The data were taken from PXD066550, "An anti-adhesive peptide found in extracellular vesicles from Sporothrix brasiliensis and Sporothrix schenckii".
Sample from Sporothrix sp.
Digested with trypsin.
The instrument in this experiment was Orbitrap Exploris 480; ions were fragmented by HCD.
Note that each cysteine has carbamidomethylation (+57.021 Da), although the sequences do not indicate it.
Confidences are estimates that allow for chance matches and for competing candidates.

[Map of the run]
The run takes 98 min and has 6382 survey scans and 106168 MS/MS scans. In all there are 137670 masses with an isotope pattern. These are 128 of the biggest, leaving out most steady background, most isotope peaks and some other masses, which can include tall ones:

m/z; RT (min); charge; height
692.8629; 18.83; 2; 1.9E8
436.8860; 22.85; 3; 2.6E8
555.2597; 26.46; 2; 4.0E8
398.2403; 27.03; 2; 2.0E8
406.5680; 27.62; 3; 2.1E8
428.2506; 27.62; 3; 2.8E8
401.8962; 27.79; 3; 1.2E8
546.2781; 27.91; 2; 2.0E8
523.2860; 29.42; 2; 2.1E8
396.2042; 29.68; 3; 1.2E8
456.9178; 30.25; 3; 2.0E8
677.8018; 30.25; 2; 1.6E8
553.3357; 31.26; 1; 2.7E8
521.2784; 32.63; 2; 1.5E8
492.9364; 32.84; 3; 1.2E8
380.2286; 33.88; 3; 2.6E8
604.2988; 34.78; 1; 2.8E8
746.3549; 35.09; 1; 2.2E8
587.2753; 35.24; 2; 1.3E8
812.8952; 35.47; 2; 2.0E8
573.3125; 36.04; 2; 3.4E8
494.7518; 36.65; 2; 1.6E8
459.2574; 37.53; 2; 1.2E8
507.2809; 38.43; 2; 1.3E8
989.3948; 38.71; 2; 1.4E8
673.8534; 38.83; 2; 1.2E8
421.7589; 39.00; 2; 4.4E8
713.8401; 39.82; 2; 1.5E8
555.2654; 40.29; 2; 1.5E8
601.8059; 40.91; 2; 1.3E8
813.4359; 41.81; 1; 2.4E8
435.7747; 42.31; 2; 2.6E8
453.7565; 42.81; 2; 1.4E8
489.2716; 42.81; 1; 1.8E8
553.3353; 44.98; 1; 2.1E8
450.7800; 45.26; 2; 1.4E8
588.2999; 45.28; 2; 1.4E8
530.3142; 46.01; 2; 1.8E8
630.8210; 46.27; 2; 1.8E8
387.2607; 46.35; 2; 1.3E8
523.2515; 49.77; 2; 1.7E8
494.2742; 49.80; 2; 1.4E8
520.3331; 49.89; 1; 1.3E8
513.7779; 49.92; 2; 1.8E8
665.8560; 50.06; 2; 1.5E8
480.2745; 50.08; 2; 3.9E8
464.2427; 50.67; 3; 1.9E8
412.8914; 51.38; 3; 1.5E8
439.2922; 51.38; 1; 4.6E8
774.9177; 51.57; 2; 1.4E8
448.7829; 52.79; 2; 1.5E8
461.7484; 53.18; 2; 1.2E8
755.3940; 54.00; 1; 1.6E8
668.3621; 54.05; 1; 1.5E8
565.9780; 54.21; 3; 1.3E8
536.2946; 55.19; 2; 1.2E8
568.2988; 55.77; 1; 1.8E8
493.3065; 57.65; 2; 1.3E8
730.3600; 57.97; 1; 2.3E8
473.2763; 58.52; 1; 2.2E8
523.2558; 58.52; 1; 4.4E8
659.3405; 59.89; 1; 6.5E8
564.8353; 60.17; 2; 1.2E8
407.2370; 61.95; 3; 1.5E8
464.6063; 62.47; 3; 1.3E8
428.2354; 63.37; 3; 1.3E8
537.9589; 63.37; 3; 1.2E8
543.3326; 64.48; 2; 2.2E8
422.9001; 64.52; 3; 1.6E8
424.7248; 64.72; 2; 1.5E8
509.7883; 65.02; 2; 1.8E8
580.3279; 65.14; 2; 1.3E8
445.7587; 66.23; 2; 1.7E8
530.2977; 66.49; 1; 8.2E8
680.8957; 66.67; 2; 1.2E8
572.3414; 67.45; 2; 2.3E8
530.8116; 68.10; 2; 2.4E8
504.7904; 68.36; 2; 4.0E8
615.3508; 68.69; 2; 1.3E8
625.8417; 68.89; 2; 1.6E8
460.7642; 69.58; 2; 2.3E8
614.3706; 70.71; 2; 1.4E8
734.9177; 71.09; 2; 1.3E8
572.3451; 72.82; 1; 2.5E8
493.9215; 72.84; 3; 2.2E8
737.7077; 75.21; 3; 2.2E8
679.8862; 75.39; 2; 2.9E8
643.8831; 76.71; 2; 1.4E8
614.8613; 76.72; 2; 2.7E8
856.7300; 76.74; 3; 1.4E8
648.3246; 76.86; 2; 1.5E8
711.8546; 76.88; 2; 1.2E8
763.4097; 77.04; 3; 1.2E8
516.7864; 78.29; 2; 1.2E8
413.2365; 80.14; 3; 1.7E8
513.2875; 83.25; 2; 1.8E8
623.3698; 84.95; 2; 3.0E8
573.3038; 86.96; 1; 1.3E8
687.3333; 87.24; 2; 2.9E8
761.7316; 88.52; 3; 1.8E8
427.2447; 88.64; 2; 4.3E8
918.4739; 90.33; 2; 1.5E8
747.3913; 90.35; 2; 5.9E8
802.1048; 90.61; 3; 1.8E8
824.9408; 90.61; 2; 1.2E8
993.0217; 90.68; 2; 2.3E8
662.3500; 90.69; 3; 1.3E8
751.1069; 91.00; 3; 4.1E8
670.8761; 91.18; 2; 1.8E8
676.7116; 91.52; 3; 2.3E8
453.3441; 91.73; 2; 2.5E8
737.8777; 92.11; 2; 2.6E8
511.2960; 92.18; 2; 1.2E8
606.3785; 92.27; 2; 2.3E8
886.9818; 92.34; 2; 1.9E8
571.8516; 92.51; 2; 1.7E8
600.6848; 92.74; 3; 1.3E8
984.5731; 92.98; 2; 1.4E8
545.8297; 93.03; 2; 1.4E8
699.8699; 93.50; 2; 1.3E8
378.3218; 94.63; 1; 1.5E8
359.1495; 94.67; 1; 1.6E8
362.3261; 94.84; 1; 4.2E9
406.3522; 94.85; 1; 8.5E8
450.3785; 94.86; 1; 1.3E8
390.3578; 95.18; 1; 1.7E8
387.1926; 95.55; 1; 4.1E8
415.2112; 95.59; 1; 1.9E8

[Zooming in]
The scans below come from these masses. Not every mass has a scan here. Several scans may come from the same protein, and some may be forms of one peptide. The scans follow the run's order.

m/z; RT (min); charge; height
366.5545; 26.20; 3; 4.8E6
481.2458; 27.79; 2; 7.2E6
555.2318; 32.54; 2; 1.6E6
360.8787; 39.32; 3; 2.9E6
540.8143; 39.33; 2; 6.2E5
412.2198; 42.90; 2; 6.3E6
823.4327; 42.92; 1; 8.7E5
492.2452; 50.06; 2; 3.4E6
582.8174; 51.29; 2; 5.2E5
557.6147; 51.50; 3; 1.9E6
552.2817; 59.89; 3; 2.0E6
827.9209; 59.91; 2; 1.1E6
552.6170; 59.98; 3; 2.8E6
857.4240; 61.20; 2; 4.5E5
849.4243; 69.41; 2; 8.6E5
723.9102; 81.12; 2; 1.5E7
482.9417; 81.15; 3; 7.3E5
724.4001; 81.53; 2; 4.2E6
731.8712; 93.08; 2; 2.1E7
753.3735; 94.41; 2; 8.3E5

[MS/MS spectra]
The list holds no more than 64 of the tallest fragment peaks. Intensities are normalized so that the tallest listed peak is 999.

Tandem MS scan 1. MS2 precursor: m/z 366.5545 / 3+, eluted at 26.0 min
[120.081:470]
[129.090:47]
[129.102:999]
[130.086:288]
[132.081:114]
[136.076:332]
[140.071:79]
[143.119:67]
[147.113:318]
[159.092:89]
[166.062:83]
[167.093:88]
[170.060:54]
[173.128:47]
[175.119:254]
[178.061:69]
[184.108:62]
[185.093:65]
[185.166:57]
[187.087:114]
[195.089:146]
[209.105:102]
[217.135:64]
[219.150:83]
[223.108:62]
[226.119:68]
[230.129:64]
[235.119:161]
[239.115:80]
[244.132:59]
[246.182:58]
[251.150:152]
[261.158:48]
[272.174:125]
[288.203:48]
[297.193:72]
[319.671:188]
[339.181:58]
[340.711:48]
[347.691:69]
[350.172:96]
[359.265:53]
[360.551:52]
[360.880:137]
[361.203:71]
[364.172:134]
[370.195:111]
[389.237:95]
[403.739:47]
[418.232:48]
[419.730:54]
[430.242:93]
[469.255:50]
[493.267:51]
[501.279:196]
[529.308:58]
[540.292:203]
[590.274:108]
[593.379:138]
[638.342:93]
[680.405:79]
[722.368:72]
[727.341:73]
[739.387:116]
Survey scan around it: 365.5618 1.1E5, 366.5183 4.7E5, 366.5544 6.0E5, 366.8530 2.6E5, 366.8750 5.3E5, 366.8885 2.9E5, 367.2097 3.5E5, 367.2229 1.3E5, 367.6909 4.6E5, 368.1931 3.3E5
Match: QTFKPHLVK [good]
Source protein: Bactericidal permeability-increasing protein (SEUCBS140593_001785, A0ABP0B0Z7, Sporothrix eucalyptigena)
Peak labels:
ion	m/z
Imm-F	120.081
y1-18	129.102
y1-17	130.086
y1	147.113
b4-18^2+	244.132
y2	246.182
y5^2+	297.193
y3	359.265
parent-18^3+	360.551
parent-17^3+	360.880
b6^2+	370.195
b7-17^2+	418.232
y5	593.379
b6-17	722.368
b6	739.387

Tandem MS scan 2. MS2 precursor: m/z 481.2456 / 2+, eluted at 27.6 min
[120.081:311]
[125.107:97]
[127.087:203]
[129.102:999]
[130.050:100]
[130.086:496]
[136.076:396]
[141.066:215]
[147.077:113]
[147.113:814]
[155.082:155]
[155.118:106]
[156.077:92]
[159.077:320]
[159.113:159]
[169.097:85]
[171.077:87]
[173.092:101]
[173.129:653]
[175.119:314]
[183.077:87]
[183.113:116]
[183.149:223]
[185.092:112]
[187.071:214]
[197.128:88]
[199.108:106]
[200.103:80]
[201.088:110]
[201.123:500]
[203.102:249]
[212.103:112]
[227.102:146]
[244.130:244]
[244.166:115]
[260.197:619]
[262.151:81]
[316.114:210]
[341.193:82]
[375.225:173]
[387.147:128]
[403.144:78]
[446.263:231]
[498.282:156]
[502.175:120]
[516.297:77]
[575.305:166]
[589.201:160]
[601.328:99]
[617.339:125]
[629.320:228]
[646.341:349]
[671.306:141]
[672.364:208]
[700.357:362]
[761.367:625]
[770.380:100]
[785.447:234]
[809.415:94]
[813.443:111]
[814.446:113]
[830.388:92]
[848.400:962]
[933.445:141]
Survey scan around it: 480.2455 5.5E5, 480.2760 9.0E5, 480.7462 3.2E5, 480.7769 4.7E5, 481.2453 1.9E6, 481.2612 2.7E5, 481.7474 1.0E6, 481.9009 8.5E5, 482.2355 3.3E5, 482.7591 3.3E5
Match: LSDAEADLK [firm]
Source protein: a variant or close relative of Bactericidal permeability-increasing protein (SEUCBS140593_001785, A0ABP0B0Z7, Sporothrix eucalyptigena)
Peak labels:
ion	m/z
y1-18	129.102
y1-17	130.086
y1	147.113
internal DA-28	159.077
internal AE-28	173.092
a2	173.129
internal AE-18	183.077
b2-18	183.113
internal DA	187.071
internal AE	201.088
b2	201.123
y2	260.197
internal DAE	316.114
y3	375.225
internal SDAE	403.144
y4	446.263
y5	575.305
y6-17	629.320
y6	646.341
y7	761.367
y8-18	830.388
y8	848.400

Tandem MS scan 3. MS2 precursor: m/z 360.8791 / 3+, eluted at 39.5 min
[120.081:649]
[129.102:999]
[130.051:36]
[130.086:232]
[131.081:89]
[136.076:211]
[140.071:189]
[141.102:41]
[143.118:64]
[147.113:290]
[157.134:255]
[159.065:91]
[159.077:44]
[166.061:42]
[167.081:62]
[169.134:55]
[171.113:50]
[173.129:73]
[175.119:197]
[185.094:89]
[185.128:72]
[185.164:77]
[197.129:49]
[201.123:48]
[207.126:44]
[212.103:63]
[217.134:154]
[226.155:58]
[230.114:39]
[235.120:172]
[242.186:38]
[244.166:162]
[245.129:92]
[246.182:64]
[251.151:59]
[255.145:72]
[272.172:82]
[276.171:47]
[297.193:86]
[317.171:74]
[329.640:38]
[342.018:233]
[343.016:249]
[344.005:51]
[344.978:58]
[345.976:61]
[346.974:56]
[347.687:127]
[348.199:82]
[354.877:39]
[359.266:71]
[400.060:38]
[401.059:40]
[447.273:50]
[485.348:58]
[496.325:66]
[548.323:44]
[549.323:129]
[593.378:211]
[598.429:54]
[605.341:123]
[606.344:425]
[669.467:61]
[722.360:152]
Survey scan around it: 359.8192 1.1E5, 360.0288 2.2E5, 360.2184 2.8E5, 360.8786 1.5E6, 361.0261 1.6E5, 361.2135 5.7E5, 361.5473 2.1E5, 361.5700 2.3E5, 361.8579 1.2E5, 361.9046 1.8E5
Against scan 1, this peptide measures about 17.03 Da lighter. Shared peaks include scan 1's y1, y2, y3, y5 and y5^2+. Shifted by that mass: that scan's b6 to 722.360.
Match: [-17.0265]-QTFKPHLVK [firm]
Source protein: Bactericidal permeability-increasing protein (SEUCBS140593_001785, A0ABP0B0Z7, Sporothrix eucalyptigena)
Peak labels:
ion	m/z
Imm-F	120.081
y1-18	129.102
y1-17	130.086
y1	147.113
a2	185.094
y2	246.182
y5^2+	297.193
parent-18^3+	354.877
y3	359.266
internal PHLV	447.273
y4	496.325
y5	593.378
b6	722.360

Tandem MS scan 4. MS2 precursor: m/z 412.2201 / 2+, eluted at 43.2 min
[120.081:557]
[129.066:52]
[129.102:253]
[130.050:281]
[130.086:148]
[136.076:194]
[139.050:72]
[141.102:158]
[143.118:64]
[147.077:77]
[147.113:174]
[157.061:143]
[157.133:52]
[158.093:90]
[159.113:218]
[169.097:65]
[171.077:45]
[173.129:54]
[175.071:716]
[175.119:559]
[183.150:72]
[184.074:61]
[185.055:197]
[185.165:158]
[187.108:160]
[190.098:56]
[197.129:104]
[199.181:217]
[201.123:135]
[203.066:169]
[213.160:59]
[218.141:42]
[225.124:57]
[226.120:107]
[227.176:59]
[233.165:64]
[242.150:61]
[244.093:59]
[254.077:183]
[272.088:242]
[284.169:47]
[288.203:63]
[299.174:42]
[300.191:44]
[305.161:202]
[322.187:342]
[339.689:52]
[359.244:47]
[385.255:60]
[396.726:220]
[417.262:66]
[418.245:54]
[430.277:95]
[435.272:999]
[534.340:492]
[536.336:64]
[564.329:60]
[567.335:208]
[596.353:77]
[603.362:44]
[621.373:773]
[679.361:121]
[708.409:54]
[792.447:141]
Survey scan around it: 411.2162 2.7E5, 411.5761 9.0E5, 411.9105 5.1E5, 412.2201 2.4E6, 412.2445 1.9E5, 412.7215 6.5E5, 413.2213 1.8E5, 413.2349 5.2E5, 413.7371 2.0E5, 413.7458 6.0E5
Match: DSSVLFR [firm]
Source protein: Bactericidal permeability-increasing protein (SEUCBS140593_001785, A0ABP0B0Z7, Sporothrix eucalyptigena)
Peak labels:
ion	m/z
Imm-F	120.081
y1-17	158.093
internal SV-28	159.113
internal SV-18	169.097
a2	175.071
y1	175.119
b2-18	185.055
internal VL-28	185.165
internal SV	187.108
b2	203.066
internal VL	213.160
b3-18	272.088
internal SVL	300.191
y2-17	305.161
y2	322.187
y3-18	417.262
y3-17	418.245
y3	435.272
y4	534.340
y5-18	603.362
y5	621.373
y6	708.409

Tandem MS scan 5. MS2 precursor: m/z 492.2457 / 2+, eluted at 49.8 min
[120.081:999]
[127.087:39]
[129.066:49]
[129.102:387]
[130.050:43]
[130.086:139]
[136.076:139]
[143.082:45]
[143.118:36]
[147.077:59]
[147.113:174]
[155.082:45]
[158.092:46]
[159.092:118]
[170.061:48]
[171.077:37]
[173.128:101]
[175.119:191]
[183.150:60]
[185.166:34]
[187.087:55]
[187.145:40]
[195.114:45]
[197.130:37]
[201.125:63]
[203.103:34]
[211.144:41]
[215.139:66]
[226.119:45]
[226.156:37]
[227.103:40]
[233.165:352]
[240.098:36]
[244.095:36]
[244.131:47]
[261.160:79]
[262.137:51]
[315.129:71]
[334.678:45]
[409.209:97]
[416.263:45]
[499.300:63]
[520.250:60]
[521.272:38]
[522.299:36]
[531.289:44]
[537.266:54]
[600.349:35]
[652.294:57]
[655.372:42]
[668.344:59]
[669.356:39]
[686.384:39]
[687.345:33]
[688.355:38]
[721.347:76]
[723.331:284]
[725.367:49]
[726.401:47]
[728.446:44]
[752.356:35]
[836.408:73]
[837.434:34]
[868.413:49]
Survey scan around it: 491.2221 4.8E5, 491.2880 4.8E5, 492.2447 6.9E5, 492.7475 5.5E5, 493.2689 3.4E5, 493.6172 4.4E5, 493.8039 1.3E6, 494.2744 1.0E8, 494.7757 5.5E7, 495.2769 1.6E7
Match: FLADQFDK [firm]
Source protein: Bactericidal permeability-increasing protein (SEUCBS140593_001785, A0ABP0B0Z7, Sporothrix eucalyptigena)
Peak labels:
ion	m/z
Imm-F	120.081
y1-18	129.102
y1-17	130.086
y1	147.113
a2	233.165
internal DQ	244.095
y2-18	244.131
b2	261.160
y2	262.137
internal ADQ	315.129
y3	409.209
y4	537.266
y5	652.294
y6	723.331
y7	836.408

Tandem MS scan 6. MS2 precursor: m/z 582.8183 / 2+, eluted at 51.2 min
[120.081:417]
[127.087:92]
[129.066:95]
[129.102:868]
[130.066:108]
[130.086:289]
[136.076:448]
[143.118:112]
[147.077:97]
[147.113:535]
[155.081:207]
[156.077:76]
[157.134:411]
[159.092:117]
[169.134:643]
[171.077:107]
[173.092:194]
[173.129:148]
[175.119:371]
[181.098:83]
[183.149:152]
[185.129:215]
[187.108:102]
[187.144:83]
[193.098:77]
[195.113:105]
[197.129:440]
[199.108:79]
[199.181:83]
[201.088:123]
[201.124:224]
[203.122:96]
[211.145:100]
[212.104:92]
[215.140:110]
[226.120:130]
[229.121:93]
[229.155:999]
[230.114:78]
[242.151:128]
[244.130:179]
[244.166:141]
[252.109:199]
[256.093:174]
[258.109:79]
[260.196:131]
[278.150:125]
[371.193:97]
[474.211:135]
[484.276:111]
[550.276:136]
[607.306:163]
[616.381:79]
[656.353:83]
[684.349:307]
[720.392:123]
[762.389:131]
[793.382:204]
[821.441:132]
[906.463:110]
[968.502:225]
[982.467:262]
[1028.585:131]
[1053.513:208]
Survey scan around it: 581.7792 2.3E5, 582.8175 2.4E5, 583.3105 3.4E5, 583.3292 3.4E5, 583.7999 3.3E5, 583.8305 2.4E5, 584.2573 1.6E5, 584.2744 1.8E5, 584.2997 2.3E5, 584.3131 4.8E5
Match: PVFTIGSAGTSK [firm]
Source protein: a variant or close relative of Bactericidal permeability-increasing protein (SEUCBS140593_001785, A0ABP0B0Z7, Sporothrix eucalyptigena)
Peak labels:
ion	m/z
Imm-F	120.081
y1-18	129.102
y1-17	130.086
y1	147.113
a2	169.134
b2	197.129
internal AGT-18	212.104
internal AGT	230.114
y6	550.276
y7	607.306
y8	720.392
y9	821.441
y10	968.502

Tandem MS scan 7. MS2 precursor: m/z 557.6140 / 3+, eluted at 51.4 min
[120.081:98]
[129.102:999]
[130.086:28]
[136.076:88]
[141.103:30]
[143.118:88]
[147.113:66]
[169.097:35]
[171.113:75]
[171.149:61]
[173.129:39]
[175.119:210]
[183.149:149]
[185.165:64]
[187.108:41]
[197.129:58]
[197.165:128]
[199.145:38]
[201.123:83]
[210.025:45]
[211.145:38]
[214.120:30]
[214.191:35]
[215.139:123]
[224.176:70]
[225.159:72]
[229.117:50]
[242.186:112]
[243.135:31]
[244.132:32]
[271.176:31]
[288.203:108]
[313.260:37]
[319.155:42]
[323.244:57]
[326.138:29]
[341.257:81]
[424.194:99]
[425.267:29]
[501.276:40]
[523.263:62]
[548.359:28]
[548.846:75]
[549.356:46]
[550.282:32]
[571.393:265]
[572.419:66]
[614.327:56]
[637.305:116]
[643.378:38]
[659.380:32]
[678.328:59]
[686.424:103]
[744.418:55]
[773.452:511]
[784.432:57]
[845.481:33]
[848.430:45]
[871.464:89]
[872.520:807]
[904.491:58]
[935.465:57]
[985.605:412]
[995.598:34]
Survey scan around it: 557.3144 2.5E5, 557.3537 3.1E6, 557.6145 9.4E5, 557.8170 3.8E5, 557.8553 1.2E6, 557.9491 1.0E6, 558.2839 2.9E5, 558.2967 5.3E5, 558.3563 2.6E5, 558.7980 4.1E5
Match: HSAQVNVSGIQM[+15.9949]DLR [good]
Source protein: Bactericidal permeability-increasing protein (SEUCBS140593_001785, A0ABP0B0Z7, Sporothrix eucalyptigena)
Peak labels:
ion	m/z
y1	175.119
y2-17	271.176
y2	288.203
b6^2+	319.155
b4	424.194
b5	523.263
y5-64	614.327
b6	637.305
y5	678.328
y7-64	784.432
y7	848.430
y8-64	871.464
y8	935.465
Probable co-eluting peptide: KLVSDGLIIR [z=2] - b2 242.186, b3 341.257, y5 571.393, y6 686.424, y7 773.452, y8 872.520, y9 985.605

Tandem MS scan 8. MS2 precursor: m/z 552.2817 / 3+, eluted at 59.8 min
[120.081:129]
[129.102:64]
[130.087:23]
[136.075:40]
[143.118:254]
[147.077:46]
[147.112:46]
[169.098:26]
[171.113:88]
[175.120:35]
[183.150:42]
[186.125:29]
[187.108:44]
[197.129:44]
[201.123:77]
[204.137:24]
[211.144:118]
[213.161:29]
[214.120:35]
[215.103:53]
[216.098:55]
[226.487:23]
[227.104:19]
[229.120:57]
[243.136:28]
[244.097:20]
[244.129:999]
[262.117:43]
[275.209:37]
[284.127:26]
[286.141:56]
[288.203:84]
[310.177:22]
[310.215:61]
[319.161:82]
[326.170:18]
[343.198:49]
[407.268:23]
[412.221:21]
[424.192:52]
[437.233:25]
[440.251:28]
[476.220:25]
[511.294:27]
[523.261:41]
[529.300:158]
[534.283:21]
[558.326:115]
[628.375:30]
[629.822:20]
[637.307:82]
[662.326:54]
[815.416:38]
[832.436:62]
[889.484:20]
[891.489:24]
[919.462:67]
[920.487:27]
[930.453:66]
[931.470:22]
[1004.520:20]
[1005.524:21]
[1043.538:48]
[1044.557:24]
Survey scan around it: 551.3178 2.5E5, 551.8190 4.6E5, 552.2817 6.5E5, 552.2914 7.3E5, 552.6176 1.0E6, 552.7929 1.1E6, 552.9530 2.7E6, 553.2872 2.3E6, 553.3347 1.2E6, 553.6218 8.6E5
Compared with scan 7, this peptide measures about 16.00 Da lighter. Recurring here: scan 7's b4, b5, b6, b6^2+, y1 and y2. Moved by the same mass: that scan's y5 to 662.326, y7 to 832.436, y8 to 919.462.
Match: HSAQVNVSGIQMDLR [good]
Source protein: Bactericidal permeability-increasing protein (SEUCBS140593_001785, A0ABP0B0Z7, Sporothrix eucalyptigena)
Peak labels:
ion	m/z
y1	175.120
y2	288.203
b6^2+	319.161
b4	424.192
b5	523.261
b6	637.307
y5	662.326
y7-17	815.416
y7	832.436
y8	919.462

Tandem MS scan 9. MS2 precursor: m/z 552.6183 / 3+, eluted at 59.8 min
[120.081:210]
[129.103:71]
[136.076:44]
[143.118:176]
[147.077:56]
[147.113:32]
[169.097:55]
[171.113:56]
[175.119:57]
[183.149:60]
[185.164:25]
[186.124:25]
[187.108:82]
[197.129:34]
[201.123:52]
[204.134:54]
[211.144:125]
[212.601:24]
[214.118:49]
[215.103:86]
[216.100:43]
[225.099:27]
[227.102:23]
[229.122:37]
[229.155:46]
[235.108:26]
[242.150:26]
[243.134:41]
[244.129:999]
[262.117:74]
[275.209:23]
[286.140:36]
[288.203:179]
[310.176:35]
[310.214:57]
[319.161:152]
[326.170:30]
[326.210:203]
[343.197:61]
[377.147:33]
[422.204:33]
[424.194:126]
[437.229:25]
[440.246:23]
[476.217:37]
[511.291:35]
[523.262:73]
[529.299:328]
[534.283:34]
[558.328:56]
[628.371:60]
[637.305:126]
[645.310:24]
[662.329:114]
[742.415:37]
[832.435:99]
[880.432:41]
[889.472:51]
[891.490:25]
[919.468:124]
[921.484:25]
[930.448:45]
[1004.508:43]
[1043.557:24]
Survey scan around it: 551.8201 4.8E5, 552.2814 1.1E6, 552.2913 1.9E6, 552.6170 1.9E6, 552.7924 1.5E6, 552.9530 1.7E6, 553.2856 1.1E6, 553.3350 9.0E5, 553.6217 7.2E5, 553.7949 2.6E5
Match: HSAQVNVSGIQMDLR as its M+1 isotope [firm]
Source protein: Bactericidal permeability-increasing protein (SEUCBS140593_001785, A0ABP0B0Z7, Sporothrix eucalyptigena)
Peak labels:
ion	m/z
y1	175.119
b4^2+	212.601
b2	225.099
internal VSG	244.129
y2	288.203
b6^2+	319.161
b4	424.194
b5	523.262
b6	637.305
y5	662.329
y7	832.435
b9	880.432
y8	919.468

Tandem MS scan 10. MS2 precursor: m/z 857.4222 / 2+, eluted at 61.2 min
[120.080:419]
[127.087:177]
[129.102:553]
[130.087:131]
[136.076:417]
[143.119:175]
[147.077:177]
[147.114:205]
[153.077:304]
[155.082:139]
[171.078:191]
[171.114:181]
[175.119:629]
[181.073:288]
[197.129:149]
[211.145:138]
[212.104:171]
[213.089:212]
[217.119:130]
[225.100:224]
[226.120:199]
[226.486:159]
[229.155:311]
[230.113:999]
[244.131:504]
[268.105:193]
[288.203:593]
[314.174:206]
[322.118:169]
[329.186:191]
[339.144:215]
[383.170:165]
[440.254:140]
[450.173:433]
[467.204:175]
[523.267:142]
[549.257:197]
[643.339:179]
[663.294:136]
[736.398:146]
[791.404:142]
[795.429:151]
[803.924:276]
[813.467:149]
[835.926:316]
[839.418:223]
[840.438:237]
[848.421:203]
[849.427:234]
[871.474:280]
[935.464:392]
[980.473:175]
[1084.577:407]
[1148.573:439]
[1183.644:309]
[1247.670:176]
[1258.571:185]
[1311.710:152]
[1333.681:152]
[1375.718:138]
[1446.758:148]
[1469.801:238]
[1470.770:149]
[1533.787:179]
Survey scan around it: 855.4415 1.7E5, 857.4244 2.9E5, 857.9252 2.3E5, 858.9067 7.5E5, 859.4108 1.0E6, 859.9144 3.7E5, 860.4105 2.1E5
Relative to scan 7, this peptide measures about 43.01 Da heavier. Recurring here: scan 7's y1, y2, y7 and y8. Moved by the same mass: that scan's b4 to 467.204.
Match: [+43.0058]-HSAQVNVSGIQM[+15.9949]DLR [good]
Source protein: Bactericidal permeability-increasing protein (SEUCBS140593_001785, A0ABP0B0Z7, Sporothrix eucalyptigena)
Peak labels:
ion	m/z
a1	153.077
y1	175.119
b1	181.073
internal VSG-18	226.120
internal VSG	244.131
b2	268.105
y2	288.203
b3	339.144
b4-17	450.173
b4	467.204
b6-17	663.294
y6	791.404
y7	848.421
y8	935.464
y10-64	1084.577
y10	1148.573
y11-64	1183.644
y12-64	1311.710
y12	1375.718
y13	1446.758
y14	1533.787

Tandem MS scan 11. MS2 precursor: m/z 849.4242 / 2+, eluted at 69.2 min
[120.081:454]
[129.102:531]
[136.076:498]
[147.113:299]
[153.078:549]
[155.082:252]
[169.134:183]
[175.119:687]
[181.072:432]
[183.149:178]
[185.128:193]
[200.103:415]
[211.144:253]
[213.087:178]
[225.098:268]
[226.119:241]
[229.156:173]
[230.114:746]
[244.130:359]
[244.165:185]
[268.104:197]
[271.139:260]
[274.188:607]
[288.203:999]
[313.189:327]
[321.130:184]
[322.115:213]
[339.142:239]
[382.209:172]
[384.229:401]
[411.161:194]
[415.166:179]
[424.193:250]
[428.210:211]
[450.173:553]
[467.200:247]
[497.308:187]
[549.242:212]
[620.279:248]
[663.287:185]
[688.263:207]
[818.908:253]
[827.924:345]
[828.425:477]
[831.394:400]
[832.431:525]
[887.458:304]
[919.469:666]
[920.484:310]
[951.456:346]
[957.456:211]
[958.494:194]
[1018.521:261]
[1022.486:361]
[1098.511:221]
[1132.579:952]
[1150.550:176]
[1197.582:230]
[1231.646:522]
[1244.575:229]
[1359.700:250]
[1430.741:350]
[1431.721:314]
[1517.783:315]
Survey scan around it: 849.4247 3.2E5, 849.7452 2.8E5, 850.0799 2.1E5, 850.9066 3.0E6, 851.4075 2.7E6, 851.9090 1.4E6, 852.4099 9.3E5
Relative to scan 10, this peptide measures about 16.00 Da lighter. Shared peaks include scan 10's b1, b2, b3, b4, y1 and y2. Shifted by that mass: that scan's y7 to 832.431, y8 to 919.469, y10 to 1132.579, y12 to 1359.700, y13 to 1430.741.
Match: [+43.0058]-HSAQVNVSGIQMDLR [good]
Source protein: Bactericidal permeability-increasing protein (SEUCBS140593_001785, A0ABP0B0Z7, Sporothrix eucalyptigena)
Peak labels:
ion	m/z
a1	153.078
y1	175.119
b1	181.072
internal VSG-18	226.119
internal VSG	244.130
b2	268.104
y2	288.203
internal VNV	313.189
b3-18	321.130
b3	339.142
b4-17	450.173
b4	467.200
b5-17	549.242
b6-17	663.287
y7	832.431
y8	919.469
y10	1132.579
y11	1231.646
y12	1359.700
y13	1430.741
y14	1517.783

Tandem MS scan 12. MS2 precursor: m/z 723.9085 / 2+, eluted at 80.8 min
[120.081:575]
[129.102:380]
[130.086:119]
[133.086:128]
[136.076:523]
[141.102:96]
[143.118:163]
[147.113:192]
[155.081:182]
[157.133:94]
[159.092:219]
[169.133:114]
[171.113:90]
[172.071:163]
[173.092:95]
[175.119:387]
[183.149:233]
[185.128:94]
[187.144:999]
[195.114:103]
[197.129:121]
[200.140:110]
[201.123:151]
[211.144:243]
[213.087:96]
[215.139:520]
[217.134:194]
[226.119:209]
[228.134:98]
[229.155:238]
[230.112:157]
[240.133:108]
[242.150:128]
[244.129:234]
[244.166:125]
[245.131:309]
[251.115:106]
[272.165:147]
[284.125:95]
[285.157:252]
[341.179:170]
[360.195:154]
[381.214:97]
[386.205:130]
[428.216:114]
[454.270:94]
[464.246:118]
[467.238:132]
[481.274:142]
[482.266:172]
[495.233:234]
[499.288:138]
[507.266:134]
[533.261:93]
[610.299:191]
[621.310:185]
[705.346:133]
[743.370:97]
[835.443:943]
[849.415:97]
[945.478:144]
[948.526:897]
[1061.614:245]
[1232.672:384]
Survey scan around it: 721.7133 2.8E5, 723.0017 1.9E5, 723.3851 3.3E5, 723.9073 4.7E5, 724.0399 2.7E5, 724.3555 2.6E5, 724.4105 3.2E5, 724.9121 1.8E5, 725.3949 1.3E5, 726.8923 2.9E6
Match: TLGNLLITNGQFR [firm]
Source protein: Bactericidal permeability-increasing protein (SEUCBS140593_001785, A0ABP0B0Z7, Sporothrix eucalyptigena)
Peak labels:
ion	m/z
Imm-F	120.081
internal LG-28	143.118
internal LG	171.113
internal GN	172.071
y1	175.119
a2	187.144
b2-18	197.129
internal NL-28	200.140
b2	215.139
internal NL	228.134
a3	244.166
internal LGN	285.157
b4	386.205
b5-18	481.274
b5-17	482.266
b5	499.288
y4	507.266
y5	621.310
y7	835.443
y8	948.526
y9	1061.614
y11	1232.672

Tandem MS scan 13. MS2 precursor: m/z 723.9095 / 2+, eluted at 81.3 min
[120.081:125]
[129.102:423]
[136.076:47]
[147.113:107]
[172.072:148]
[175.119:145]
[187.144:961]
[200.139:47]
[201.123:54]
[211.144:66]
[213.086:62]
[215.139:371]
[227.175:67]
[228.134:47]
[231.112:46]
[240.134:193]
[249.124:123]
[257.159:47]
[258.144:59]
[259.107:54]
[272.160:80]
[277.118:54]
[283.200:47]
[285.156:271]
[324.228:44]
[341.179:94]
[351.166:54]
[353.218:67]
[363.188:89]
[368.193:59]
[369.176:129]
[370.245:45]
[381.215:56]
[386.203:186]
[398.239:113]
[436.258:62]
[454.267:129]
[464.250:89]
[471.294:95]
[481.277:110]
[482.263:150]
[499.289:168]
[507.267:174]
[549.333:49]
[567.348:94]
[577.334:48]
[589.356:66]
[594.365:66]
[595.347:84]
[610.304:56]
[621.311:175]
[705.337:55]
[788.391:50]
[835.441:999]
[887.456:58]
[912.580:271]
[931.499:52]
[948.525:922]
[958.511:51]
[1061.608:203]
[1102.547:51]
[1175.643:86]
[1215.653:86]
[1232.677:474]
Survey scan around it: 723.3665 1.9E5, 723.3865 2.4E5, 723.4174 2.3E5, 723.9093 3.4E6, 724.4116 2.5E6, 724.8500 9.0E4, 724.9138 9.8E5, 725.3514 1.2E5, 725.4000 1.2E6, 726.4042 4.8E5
The same precursor as scan 12. Shared peaks include that scan's b5, y1, y4, y5, y7, y8, y9 and y11.
Match: TLGNLLITNGQFR [firm]
Source protein: Bactericidal permeability-increasing protein (SEUCBS140593_001785, A0ABP0B0Z7, Sporothrix eucalyptigena)
Peak labels:
ion	m/z
Imm-F	120.081
internal GN	172.072
y1	175.119
a2	187.144
internal NL-28	200.139
b2	215.139
internal LL	227.175
internal NL	228.134
b3	272.160
internal LGN	285.156
b4-18	368.193
b4-17	369.176
b4	386.203
internal LGNL	398.239
a5	471.294
b5-18	481.277
b5-17	482.263
b5	499.289
y4	507.267
b6-18	594.365
b6-17	595.347
y5	621.311
y6-17	705.337
y7	835.441
y8-17	931.499
y8	948.525
y9	1061.608
y10	1175.643
y11-17	1215.653
y11	1232.677

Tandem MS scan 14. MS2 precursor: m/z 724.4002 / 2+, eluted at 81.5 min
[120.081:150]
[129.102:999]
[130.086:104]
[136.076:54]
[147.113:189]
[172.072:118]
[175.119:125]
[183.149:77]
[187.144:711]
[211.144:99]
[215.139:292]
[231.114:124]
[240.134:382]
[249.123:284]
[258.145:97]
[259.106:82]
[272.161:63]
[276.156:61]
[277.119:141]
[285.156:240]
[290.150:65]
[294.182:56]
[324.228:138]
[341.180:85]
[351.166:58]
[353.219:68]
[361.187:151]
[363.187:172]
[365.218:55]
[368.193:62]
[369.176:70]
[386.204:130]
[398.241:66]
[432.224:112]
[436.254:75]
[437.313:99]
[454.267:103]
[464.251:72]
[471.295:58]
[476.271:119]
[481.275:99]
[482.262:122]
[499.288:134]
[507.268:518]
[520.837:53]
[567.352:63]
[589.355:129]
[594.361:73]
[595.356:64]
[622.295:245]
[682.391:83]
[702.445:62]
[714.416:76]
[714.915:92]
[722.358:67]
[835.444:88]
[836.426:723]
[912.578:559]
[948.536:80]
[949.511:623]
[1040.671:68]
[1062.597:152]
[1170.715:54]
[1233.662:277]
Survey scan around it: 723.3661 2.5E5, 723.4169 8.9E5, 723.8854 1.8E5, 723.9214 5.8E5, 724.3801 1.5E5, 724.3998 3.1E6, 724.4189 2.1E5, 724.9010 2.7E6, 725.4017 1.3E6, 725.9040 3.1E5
Against scan 13, the neutral mass is about 0.98 Da heavier. The peaks in common include scan 13's b2, b3, b4, b5, y1 and y4. Shifted by that mass: that scan's y5 to 622.295, y7 to 836.426, y8 to 949.511, y9 to 1062.597, y11 to 1233.662.
Match: TLGNLLITN[+0.9840]GQFR [firm]
Source protein: Bactericidal permeability-increasing protein (SEUCBS140593_001785, A0ABP0B0Z7, Sporothrix eucalyptigena)
Peak labels:
ion	m/z
Imm-F	120.081
internal GN	172.072
y1	175.119
a2	187.144
b2	215.139
b3	272.161
internal LGN	285.156
b4-18	368.193
b4-17	369.176
b4	386.204
internal LGNL	398.241
a5	471.295
b5-18	481.275
b5-17	482.262
b5	499.288
y4	507.268
b6-18	594.361
y5	622.295
y7	836.426
y8	949.511
y9	1062.597
y11	1233.662

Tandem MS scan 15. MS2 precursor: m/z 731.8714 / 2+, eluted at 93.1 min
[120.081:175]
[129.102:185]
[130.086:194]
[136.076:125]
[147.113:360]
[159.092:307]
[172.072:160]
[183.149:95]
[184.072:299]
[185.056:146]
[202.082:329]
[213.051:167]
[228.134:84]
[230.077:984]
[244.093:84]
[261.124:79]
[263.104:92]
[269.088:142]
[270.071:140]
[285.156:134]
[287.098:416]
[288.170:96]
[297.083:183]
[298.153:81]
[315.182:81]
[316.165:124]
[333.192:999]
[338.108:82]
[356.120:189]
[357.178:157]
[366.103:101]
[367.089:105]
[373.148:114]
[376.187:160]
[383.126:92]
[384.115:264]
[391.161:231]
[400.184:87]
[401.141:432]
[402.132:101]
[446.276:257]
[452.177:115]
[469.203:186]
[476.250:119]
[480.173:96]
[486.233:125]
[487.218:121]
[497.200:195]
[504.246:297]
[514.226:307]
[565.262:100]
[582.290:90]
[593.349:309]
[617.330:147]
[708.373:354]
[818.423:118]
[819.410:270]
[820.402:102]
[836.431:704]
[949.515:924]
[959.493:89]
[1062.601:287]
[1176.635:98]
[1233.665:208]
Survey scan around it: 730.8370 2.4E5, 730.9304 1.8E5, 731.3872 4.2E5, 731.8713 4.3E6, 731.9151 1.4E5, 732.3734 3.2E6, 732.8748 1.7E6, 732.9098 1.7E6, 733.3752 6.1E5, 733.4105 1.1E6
Match: NDGNLIQDFIWK [firm]
Source protein: Bactericidal permeability-increasing protein (SEUCBS140593_001785, A0ABP0B0Z7, Sporothrix eucalyptigena)
Peak labels:
ion	m/z
Imm-F	120.081
y1-18	129.102
y1-17	130.086
y1	147.113
Imm-W	159.092
internal GN	172.072
a2	202.082
b2-17	213.051
internal NL	228.134
b2	230.077
internal QD	244.093
internal DF	263.104
b3-18	269.088
b3-17	270.071
internal GNL	285.156
b3	287.098
y2-18	315.182
y2-17	316.165
y2	333.192
internal IQD	357.178
a4	373.148
internal DFI	376.187
b4-17	384.115
internal QDF	391.161
internal DGNL	400.184
b4	401.141
y3	446.276
a5	486.233
b5-17	497.200
internal IQDF	504.246
b5	514.226
y4	593.349
y10^2+	617.330
y5	708.373
y6-18	818.423
y6-17	819.410
y6	836.431
y7	949.515
y8	1062.601
y9	1176.635
y10	1233.665

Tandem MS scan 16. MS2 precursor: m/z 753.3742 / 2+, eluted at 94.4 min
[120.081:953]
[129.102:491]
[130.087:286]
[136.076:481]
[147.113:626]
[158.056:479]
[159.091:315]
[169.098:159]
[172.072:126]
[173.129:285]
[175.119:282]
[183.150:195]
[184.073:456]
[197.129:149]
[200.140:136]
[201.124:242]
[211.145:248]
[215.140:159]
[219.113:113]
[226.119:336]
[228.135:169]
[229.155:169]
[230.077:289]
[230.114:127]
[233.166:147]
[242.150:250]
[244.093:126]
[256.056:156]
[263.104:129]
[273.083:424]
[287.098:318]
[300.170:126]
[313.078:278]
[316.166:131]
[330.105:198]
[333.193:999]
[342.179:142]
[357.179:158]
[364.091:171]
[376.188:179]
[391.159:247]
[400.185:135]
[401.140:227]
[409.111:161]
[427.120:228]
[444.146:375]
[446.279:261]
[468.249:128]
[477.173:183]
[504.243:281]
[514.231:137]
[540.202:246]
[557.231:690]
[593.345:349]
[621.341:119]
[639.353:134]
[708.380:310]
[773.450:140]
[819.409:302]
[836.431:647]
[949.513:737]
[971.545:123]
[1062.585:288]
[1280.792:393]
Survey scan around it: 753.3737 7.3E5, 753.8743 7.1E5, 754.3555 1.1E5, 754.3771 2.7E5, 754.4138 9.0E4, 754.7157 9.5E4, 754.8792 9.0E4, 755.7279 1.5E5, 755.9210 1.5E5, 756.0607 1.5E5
Relative to scan 15, this peptide measures about 43.01 Da heavier. Recurring here: that scan's y1, y2, y3, y4, y6 and y7. Shifted by that mass: that scan's b2 to 273.083, b3 to 330.105, b4 to 444.146, b5 to 557.231.
Match: [+43.0058]-NDGNLIQDFIWK [fair]
Source protein: Bactericidal permeability-increasing protein (SEUCBS140593_001785, A0ABP0B0Z7, Sporothrix eucalyptigena), if the peptide is right
Peak labels:
ion	m/z
Imm-F	120.081
y1-18	129.102
y1-17	130.087
y1	147.113
b1	158.056
Imm-W	159.091
internal GN	172.072
internal NL-28	200.140
internal NL	228.135
internal IQ	242.150
internal QD	244.093
b2-17	256.056
internal DF	263.104
b2	273.083
internal DGN	287.098
internal IW	300.170
b3-17	313.078
y2-17	316.166
b3	330.105
y2	333.193
internal IQD	357.179
internal DFI	376.188
internal QDF	391.159
internal DGNL	400.185
b4-17	427.120
b4	444.146
y3	446.279
internal IQDF	504.243
b5-17	540.202
b5	557.231
y4	593.345
y6-17	819.409
y6	836.431
y7	949.513

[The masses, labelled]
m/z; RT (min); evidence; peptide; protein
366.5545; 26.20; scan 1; QTFKPHLVK; Bactericidal permeability-increasing protein (A0ABP0B0Z7)
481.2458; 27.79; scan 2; LSDAEADLK; a variant or close relative of Bactericidal permeability-increasing protein (A0ABP0B0Z7)
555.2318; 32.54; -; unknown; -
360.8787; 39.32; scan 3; [-17.0265]-QTFKPHLVK; Bactericidal permeability-increasing protein (A0ABP0B0Z7)
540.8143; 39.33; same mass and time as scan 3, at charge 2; [-17.0265]-QTFKPHLVK; Bactericidal permeability-increasing protein (A0ABP0B0Z7)
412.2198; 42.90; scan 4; DSSVLFR; Bactericidal permeability-increasing protein (A0ABP0B0Z7)
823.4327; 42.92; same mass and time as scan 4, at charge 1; DSSVLFR; Bactericidal permeability-increasing protein (A0ABP0B0Z7)
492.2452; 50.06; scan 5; FLADQFDK; Bactericidal permeability-increasing protein (A0ABP0B0Z7)
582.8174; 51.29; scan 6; PVFTIGSAGTSK; a variant or close relative of Bactericidal permeability-increasing protein (A0ABP0B0Z7)
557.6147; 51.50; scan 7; HSAQVNVSGIQM[+15.9949]DLR; Bactericidal permeability-increasing protein (A0ABP0B0Z7)
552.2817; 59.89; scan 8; HSAQVNVSGIQMDLR; Bactericidal permeability-increasing protein (A0ABP0B0Z7)
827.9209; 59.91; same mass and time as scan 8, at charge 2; HSAQVNVSGIQMDLR; Bactericidal permeability-increasing protein (A0ABP0B0Z7)
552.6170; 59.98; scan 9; HSAQVNVSGIQMDLR as its M+1 isotope; Bactericidal permeability-increasing protein (A0ABP0B0Z7)
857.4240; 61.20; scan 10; [+43.0058]-HSAQVNVSGIQM[+15.9949]DLR; Bactericidal permeability-increasing protein (A0ABP0B0Z7)
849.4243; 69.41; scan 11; [+43.0058]-HSAQVNVSGIQMDLR; Bactericidal permeability-increasing protein (A0ABP0B0Z7)
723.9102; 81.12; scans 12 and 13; TLGNLLITNGQFR; Bactericidal permeability-increasing protein (A0ABP0B0Z7)
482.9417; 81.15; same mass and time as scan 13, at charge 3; TLGNLLITNGQFR; Bactericidal permeability-increasing protein (A0ABP0B0Z7)
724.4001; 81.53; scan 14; TLGNLLITN[+0.9840]GQFR; Bactericidal permeability-increasing protein (A0ABP0B0Z7)
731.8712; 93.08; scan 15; NDGNLIQDFIWK; Bactericidal permeability-increasing protein (A0ABP0B0Z7)
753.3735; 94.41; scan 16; [+43.0058]-NDGNLIQDFIWK (uncertain); Bactericidal permeability-increasing protein (A0ABP0B0Z7), if the peptide is right

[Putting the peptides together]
- Scans 1, 2, 3, 4, 5, 6, 7, 8, 9, 10, 11, 12, 13, 14 and 15: 8 peptides of Bactericidal permeability-increasing protein (SEUCBS140593_001785, A0ABP0B0Z7, Sporothrix eucalyptigena) or of its close relatives. Scan 16 may belong here too.